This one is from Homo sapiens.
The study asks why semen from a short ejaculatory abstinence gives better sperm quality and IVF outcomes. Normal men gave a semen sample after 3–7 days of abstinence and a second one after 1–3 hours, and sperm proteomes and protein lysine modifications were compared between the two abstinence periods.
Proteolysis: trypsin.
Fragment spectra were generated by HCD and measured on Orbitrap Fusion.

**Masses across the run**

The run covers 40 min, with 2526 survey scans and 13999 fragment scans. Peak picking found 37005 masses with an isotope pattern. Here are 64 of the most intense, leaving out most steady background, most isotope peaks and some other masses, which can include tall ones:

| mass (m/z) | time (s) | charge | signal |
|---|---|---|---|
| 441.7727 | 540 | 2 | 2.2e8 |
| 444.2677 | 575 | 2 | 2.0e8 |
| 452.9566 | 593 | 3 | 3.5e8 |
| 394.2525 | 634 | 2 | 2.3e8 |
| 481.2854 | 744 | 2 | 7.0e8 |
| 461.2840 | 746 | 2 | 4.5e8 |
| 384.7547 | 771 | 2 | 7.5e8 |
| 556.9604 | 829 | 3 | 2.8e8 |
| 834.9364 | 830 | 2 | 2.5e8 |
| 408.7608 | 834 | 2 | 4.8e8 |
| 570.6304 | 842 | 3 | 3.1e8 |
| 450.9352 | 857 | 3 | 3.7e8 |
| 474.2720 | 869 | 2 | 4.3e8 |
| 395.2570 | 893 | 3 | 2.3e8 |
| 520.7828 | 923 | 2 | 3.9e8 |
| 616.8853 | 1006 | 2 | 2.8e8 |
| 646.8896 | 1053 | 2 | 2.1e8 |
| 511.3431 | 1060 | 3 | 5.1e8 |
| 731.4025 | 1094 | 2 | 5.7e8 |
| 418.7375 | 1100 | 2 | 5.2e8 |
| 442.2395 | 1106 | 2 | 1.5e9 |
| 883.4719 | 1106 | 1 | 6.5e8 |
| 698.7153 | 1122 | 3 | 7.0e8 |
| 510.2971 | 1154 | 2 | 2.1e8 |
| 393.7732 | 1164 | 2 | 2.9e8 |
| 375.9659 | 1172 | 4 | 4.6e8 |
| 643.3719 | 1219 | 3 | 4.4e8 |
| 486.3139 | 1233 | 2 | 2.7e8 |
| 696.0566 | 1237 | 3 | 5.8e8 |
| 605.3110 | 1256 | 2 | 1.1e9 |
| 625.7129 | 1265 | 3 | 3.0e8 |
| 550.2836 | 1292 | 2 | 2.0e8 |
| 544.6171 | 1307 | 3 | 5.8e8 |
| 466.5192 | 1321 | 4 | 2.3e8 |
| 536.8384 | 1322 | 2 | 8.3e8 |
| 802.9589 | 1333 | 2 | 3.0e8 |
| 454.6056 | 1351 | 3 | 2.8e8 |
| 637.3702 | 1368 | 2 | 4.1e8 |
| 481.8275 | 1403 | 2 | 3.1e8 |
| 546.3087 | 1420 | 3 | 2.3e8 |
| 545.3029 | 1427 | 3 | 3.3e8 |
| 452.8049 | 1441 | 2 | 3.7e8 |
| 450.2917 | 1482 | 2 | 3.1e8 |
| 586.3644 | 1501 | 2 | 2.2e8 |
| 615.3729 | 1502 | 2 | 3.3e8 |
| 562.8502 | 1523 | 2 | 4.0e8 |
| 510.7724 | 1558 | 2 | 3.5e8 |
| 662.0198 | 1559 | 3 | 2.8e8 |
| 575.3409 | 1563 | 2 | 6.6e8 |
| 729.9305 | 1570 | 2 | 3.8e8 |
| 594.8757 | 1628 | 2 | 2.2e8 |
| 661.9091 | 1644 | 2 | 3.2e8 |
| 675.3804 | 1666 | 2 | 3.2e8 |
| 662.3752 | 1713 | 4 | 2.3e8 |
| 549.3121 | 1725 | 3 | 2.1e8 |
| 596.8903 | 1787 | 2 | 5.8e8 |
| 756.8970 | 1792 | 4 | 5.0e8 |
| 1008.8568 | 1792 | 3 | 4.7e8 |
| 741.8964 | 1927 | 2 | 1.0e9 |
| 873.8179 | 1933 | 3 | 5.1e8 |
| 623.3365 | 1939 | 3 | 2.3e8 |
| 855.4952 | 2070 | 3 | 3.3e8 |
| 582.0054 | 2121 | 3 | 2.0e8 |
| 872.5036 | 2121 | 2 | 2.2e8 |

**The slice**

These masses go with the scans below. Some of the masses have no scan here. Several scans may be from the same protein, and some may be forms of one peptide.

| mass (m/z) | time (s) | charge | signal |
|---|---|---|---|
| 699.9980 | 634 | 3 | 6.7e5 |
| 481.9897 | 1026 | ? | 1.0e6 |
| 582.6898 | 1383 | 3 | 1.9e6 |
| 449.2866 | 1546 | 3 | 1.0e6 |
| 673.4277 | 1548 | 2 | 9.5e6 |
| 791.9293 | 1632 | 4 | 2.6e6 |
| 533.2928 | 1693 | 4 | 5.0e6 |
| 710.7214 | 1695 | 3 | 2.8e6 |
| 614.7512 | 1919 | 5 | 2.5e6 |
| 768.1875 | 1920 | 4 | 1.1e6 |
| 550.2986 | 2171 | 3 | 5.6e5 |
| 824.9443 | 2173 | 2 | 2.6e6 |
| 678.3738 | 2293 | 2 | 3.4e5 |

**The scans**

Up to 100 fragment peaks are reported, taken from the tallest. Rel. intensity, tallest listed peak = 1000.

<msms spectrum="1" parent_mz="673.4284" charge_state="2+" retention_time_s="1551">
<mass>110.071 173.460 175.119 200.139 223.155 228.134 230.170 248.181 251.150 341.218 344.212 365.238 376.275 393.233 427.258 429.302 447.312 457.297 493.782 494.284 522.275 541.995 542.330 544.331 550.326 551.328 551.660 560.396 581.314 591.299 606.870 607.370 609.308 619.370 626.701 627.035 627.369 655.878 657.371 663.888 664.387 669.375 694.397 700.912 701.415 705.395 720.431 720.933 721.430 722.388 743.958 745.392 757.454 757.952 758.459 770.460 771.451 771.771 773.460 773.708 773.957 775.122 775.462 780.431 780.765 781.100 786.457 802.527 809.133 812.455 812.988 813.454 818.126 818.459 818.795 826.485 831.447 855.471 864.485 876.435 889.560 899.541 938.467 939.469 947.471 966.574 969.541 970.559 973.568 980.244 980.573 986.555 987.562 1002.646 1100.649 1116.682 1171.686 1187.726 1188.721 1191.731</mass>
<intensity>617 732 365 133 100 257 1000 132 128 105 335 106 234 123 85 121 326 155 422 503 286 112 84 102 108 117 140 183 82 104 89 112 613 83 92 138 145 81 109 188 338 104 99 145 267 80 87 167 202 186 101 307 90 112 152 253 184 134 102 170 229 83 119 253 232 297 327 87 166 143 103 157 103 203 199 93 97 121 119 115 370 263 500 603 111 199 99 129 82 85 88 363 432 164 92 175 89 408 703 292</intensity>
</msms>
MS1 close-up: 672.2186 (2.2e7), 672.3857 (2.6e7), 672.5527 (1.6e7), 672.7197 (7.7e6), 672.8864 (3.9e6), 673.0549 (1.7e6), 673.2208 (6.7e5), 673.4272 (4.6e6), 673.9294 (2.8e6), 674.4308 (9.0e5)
Interpretation: [TMT6plex]-NISEIIAK[TMT6plex], strong, 90%
Matched peaks: 230.170: intact tag; 344.212: b1; 376.275: y1; 429.302: a2; 447.312: y2; 457.297: b2; 544.331: b3; 560.396: y3; 758.459: a5; 786.457: b5; 802.527: y5; 889.560: y6; 899.541: b6; 1002.646: y7

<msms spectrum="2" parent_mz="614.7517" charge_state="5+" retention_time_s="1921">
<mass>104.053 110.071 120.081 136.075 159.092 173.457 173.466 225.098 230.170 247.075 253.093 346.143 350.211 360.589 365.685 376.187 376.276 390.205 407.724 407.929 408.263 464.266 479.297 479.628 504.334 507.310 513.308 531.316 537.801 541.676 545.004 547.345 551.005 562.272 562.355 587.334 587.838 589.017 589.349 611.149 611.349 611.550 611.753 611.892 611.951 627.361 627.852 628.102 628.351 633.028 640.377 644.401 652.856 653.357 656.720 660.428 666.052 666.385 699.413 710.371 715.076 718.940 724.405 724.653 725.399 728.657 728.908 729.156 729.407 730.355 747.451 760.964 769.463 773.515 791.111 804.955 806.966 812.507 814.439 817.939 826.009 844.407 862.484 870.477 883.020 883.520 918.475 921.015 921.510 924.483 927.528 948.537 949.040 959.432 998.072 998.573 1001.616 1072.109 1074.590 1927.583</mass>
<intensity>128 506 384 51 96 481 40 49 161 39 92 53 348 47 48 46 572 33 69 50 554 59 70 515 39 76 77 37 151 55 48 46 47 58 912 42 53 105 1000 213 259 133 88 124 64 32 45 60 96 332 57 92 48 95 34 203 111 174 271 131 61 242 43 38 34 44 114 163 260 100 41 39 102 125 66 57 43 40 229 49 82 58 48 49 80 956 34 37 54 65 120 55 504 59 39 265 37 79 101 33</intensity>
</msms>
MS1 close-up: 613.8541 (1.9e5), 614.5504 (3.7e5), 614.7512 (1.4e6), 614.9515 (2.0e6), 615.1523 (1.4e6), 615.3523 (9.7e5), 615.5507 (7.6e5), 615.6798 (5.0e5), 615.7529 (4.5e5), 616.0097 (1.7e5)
Interpretation: [TMT6plex]-K[TMT6plex]K[TMT6plex]YDVDTLDMVFLDHWK[TMT6plex], very strong, 99%
Matched peaks: 104.053: Imm-M; 110.071: Imm-H; 120.081: Imm-F; 136.075: Imm-Y; 159.092: Imm-W; 225.098: int(DH-CO); 230.170: intact tag; 247.075: int(DM); 253.093: int(DH); 346.143: int(DMV); 350.211: y3++; 376.187: int(FLD); 376.276: y1; 407.724: y4++; 408.263: b4+++; 464.266: y5++; 479.628: b6+++; 513.308: b7+++; 537.801: y6++; 551.005: b8+++; 562.355: y2; 587.334: y7++; 587.838: y7++ 13C; 589.349: b9+++; 611.149: precursor-H2O^5; 611.349: precursor-NH3^5; 611.550: precursor-NH3^5 13C; 611.753: precursor-NH3^5 13C2; 611.892: b4++; 611.951: precursor-NH3^5 13C3; 633.028: b10+++; 652.856: y8++; 666.052: b11+++; 666.385: b11+++ 13C; 699.413: y3; 710.371: y9++; 715.076: b12+++; 718.940: b6++; 769.463: b7++; 791.111: b14+++; 814.439: y4; 826.009: b8++; 883.520: b9++; 924.483: y13++; 927.528: y5; 949.040: b10++; 998.573: b11++; 1072.109: b12++; 1074.590: y6
Looks chimeric with: [TMT6plex]-VAFLLLDNPAYHSR/3 at m/z 615.68, with 547.345: b3; 562.272: y4; 660.428: b4; 773.515: b5; 844.407: y7; 959.432: y8

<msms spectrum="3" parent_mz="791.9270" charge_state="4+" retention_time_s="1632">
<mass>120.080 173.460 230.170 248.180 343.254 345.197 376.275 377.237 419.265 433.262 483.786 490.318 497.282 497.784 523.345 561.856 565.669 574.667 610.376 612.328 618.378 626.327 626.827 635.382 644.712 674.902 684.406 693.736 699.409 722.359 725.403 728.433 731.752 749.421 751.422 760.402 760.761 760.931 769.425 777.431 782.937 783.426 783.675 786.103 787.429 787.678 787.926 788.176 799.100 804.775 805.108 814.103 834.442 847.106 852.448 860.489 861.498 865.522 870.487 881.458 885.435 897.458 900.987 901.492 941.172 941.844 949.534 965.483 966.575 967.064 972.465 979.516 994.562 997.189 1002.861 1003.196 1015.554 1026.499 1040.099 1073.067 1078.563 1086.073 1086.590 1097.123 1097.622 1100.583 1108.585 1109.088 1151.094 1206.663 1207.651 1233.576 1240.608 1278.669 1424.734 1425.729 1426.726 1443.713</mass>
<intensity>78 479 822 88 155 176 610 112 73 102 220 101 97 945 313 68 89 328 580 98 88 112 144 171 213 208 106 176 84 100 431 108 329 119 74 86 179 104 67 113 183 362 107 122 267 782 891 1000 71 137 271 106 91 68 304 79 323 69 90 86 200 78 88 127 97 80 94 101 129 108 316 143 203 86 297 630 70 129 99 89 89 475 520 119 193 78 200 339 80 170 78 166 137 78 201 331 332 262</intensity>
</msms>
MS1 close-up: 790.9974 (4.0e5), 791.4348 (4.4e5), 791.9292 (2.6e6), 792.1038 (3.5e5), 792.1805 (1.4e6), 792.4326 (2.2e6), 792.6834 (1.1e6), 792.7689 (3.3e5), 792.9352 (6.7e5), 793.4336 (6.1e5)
Interpretation: [TMT6plex]-DK[TMT6plex]YEPC[Carbamidomethyl]IK[TMT6plex]PLFNSC[Carbamidomethyl]DSFK[TMT6plex], very strong, 99%
Matched peaks: 120.080: Imm-F; 230.170: intact tag; 345.197: b1; 376.275: y1; 433.262: b3++; 497.784: b4++; 523.345: y2; 574.667: b8+++; 610.376: y3; 626.327: b6++; 626.827: b6++ 13C; 644.712: b10+++; 693.736: b11+++; 722.359: y10++; 725.403: y4; 728.433: int(PC[Carbamidomethyl]IK[TMT6plex]); 731.752: b12+++; 760.761: b13+++; 787.429: precursor-H2O++++; 787.678: precursor-NH3++++; 787.926: precursor-NH3++++ 13C; 788.176: precursor-NH3++++ 13C2; 814.103: b14+++; 852.448: b15+++; 861.498: b8++; 865.522: b3; 881.458: b16+++; 885.435: y5; 900.987: y11++; 901.492: y11++ 13C; 972.465: y6; 994.562: b4; 1040.099: b11++; 1086.073: y14++; 1097.123: b12++; 1097.622: b12++ 13C; 1233.576: y8; 1443.713: y10

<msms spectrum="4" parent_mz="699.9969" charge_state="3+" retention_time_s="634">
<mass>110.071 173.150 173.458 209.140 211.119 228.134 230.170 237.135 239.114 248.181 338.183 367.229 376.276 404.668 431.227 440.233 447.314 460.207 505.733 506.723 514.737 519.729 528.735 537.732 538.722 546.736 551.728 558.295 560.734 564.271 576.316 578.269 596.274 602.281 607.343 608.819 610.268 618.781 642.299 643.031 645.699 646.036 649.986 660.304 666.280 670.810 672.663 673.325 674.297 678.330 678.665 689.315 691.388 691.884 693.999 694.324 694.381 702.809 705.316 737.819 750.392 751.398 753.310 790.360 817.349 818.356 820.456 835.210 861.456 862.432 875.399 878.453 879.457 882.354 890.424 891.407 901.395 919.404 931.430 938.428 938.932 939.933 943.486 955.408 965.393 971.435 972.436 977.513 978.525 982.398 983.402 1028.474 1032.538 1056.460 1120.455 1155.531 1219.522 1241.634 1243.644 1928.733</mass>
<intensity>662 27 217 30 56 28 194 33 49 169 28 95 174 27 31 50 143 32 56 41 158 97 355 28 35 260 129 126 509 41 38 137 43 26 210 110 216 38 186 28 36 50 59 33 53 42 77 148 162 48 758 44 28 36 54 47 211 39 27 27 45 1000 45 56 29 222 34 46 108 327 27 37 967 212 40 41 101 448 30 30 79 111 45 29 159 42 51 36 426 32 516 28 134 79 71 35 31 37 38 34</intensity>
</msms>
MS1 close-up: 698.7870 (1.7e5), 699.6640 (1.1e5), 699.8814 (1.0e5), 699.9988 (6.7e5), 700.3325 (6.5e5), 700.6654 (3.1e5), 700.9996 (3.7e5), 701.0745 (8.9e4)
Interpretation: [TMT6plex]-M[Oxidation]EC[Carbamidomethyl]SETHVQGSC[Carbamidomethyl]AK[TMT6plex], very strong, 99%
Matched peaks: 110.071: Imm-H; 209.140: int(HV-CO); 211.119: int(TH-CO); 228.134: int(VQ); 230.170: intact tag; 237.135: int(HV); 239.114: int(TH); 338.183: int(THV); 376.276: y1; 431.227: y6-H2O++; 440.233: y6++; 447.314: y2; 551.728: b7-H2O++; 558.295: y8++; 560.734: b7++; 602.281: b3-CH4SO; 607.343: y3; 608.819: y9++; 610.268: b8++; 666.280: b3; 674.297: b9++; 678.665: precursor-CH4SO+++; 689.315: b4-CH4SO; 693.999: precursor-H2O+++; 694.324: precursor-NH3+++; 694.381: y4; 702.809: b10++; 751.398: y5; 753.310: b4; 818.356: b5-CH4SO; 862.432: y6-NH3; 879.457: y6; 882.354: b5; 919.404: b6-CH4SO; 955.408: a6; 965.393: b6-H2O; 978.525: y7; 983.402: b6; 1056.460: b7-CH4SO; 1120.455: b7; 1155.531: b8-CH4SO; 1219.522: b8

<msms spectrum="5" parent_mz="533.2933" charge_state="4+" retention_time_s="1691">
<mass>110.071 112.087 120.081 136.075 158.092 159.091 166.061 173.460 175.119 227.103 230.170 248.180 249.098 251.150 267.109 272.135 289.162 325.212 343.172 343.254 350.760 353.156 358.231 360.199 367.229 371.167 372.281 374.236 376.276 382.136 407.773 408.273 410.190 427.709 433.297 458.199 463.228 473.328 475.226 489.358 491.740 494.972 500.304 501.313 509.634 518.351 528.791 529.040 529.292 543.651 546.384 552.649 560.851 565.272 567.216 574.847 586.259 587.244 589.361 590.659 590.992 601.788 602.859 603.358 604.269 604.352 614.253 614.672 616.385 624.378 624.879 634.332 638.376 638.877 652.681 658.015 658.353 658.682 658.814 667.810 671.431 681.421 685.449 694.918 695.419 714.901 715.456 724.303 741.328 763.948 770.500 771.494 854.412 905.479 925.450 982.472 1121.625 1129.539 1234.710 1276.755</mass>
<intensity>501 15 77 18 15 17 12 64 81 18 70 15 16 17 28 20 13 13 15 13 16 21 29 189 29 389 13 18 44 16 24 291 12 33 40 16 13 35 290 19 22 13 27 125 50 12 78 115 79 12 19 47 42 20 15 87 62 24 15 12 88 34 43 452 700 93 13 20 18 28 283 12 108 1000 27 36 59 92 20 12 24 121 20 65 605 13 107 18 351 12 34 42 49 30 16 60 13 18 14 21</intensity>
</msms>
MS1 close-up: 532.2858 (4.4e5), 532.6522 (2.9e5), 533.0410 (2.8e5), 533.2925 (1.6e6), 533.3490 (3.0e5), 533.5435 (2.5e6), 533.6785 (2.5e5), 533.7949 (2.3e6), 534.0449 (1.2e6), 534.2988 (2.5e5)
Interpretation: [TMT6plex]-LK[TMT6plex]DWFGALHEDANR, very strong, 99%
Matched peaks: 110.071: Imm-H; 112.087: Imm-R-NH3; 120.081: Imm-F; 158.092: y1-NH3; 159.091: Imm-W; 175.119: y1; 230.170: intact tag; 249.098: int(HE-H2O); 251.150: int(LH); 267.109: int(HE); 272.135: y2-NH3; 289.162: y2; 343.172: y3-NH3; 343.254: b1; 350.760: b2++; 360.199: y3; 371.167: y6++; 382.136: int(HED); 408.273: b3++; 427.709: y7++; 458.199: y4-NH3; 463.228: y8++; 475.226: y4; 491.740: y9++; 501.313: b4++; 509.634: b9+++; 528.791: precursor-H2O++++; 529.040: precursor-NH3++++; 529.292: precursor-NH3++++ 13C; 552.649: b10+++; 565.272: y10++; 574.847: b5++; 586.259: y5-H2O; 587.244: y5-NH3; 590.992: b11+++; 603.358: b6++; 604.269: y5; 614.672: b12+++; 638.877: b7++; 652.681: b13+++; 695.419: b8++; 724.303: y6-NH3; 741.328: y6; 763.948: b9++; 854.412: y7; 925.450: y8; 982.472: y9; 1129.539: y10; 1276.755: b7

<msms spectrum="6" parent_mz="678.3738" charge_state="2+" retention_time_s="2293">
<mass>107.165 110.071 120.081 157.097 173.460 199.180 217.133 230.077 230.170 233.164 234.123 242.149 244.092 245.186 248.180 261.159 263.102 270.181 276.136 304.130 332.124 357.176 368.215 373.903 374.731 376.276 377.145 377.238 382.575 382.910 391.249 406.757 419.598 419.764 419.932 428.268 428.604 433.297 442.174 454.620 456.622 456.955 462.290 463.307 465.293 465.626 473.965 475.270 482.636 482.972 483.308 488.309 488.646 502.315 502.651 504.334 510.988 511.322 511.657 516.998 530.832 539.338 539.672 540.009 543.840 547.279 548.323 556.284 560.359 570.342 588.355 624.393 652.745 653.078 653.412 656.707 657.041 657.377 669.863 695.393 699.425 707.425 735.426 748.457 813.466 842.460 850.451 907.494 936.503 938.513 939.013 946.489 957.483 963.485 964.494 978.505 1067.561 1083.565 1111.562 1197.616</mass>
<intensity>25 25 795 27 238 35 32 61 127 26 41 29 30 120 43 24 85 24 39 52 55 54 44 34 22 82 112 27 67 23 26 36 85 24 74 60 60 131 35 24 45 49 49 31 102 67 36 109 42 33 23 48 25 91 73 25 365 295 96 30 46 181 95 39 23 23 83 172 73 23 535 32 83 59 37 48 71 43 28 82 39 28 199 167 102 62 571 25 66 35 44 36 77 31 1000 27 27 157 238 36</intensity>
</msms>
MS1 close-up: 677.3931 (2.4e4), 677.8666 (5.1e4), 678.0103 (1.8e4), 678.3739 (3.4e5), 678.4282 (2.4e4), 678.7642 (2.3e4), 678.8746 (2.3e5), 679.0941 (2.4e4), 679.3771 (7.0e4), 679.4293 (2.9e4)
Interpretation: unassigned

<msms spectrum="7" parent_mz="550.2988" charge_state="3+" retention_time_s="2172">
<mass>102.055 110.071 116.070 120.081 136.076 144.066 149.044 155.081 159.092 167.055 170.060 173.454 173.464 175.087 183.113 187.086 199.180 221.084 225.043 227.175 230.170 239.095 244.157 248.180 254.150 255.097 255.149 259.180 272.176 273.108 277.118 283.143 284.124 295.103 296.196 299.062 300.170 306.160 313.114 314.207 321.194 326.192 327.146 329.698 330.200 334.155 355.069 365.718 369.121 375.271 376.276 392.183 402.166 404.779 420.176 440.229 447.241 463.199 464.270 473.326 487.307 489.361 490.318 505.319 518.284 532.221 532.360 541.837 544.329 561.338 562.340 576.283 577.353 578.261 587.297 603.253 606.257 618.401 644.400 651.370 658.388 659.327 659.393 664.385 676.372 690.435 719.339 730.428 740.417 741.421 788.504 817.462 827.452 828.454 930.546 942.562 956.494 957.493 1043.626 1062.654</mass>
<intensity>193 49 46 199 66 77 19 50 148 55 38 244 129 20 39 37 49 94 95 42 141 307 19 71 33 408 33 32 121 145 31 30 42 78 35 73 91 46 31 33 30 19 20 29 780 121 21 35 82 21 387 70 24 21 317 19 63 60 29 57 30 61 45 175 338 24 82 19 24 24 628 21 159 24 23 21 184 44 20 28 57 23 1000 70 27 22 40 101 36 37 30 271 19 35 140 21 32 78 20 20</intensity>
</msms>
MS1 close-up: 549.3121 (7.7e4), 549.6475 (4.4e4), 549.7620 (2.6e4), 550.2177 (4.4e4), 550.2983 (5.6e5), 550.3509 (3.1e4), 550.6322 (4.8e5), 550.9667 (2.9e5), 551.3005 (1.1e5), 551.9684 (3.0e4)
Interpretation: [Acetyl]-TEFWLISAPGEK[TMT6plex], very strong, 99%
Matched peaks: 102.055: Imm-E; 116.070: a1; 120.081: Imm-F; 144.066: b1; 155.081: int(PG); 159.092: Imm-W; 199.180: int(LI-CO); 227.175: int(LI); 230.170: intact tag; 244.157: y2-H2O++; 255.097: b2-H2O; 272.176: int(WL-CO); 273.108: b2; 277.118: int(EF); 284.124: int(PGE); 296.196: int(LIS-H2O); 300.170: int(WL); 306.160: int(FW-CO); 314.207: int(LIS); 321.194: y4-H2O++; 330.200: y4++; 334.155: int(FW); 365.718: y5++; 376.276: y1; 392.183: a3; 402.166: b3-H2O; 420.176: b3; 447.241: int(FWL); 463.199: int(EFW); 487.307: y2-H2O; 505.319: y2; 544.329: y3-H2O; 562.340: y3; 576.283: int(EFWL); 578.261: a4; 606.257: b4; 659.393: y4; 719.339: b5; 730.428: y5; 817.462: y6; 930.546: y7; 1043.626: y8

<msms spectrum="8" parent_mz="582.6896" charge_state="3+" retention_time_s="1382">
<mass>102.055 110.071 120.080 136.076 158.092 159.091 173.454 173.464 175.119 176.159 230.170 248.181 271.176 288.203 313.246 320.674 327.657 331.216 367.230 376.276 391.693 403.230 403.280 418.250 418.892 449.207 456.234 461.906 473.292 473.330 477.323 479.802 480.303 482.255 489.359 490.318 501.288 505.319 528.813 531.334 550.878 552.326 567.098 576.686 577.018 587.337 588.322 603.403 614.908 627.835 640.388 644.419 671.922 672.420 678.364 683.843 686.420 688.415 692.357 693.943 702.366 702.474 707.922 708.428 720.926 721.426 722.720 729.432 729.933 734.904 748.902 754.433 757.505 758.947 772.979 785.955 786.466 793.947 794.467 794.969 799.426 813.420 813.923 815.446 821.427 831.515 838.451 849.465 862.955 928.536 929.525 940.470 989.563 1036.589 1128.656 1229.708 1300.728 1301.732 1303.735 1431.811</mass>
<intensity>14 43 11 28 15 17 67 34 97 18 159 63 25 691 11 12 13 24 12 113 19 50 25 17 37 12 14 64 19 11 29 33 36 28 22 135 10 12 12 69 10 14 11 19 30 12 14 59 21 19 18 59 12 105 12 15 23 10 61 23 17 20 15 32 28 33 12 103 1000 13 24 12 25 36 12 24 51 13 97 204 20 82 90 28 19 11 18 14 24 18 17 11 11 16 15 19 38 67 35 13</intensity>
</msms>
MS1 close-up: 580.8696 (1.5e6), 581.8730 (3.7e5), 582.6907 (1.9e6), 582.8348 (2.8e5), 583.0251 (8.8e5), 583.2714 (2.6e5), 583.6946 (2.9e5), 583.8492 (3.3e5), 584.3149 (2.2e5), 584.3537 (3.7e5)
Interpretation: [TMT6plex]-TSLILNK[TMT6plex]DDIR, very strong, 99%
Matched peaks: 158.092: y1-NH3; 175.119: y1; 230.170: intact tag; 271.176: y2-NH3; 288.203: y2; 331.216: b1; 403.230: y3; 418.250: b2; 473.292: int(K[TMT6plex]D); 531.334: b3; 576.686: precursor-H2O+++; 577.018: precursor-NH3+++; 587.337: int(NK[TMT6plex]D); 588.322: int(K[TMT6plex]DD); 614.908: b7++; 644.419: b4; 672.420: b8++; 702.366: int(NK[TMT6plex]DD); 708.428: y10++; 720.926: b9-H2O++; 721.426: b9-NH3++; 729.933: b9++; 757.505: b5; 989.563: y6

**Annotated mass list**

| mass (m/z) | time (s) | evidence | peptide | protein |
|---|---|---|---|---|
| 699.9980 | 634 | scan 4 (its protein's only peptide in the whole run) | [TMT6plex]-M[Oxidation]EC[Carbamidomethyl]SETHVQGSC[Carbamidomethyl]AK[TMT6plex] | LRRC37B (rests on one peptide) |
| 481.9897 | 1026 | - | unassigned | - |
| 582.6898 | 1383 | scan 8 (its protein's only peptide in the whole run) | [TMT6plex]-TSLILNK[TMT6plex]DDIR | MYCBP2 (rests on one peptide) |
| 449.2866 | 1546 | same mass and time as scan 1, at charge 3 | [TMT6plex]-NISEIIAK[TMT6plex] | ATP6V1C1 |
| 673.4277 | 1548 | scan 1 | [TMT6plex]-NISEIIAK[TMT6plex] | ATP6V1C1 |
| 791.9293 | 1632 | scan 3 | [TMT6plex]-DK[TMT6plex]YEPC[Carbamidomethyl]IK[TMT6plex]PLFNSC[Carbamidomethyl]DSFK[TMT6plex] | SPOCK1 |
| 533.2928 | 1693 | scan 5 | [TMT6plex]-LK[TMT6plex]DWFGALHEDANR | SPOCK1 |
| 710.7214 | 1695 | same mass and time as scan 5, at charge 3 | [TMT6plex]-LK[TMT6plex]DWFGALHEDANR | SPOCK1 |
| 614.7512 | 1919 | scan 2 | [TMT6plex]-K[TMT6plex]K[TMT6plex]YDVDTLDMVFLDHWK[TMT6plex] | COMT |
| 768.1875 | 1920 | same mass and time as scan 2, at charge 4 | [TMT6plex]-K[TMT6plex]K[TMT6plex]YDVDTLDMVFLDHWK[TMT6plex] | COMT |
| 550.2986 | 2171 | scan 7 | [Acetyl]-TEFWLISAPGEK[TMT6plex] | ATP6V1C1 |
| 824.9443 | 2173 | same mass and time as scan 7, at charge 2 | [Acetyl]-TEFWLISAPGEK[TMT6plex] | ATP6V1C1 |
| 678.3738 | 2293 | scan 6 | unassigned | - |

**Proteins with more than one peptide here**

- Scans 1 and 7: 2 peptides of V-type proton ATPase subunit C 1 (ATP6V1C1, P21283). These scans cover residues 2-13 and 120-127 of its 382 residues.
- Scans 3 and 5: 2 peptides of Testican-1 (SPOCK1, Q08629). These scans cover residues 210-223 and 275-292 of its 439 residues.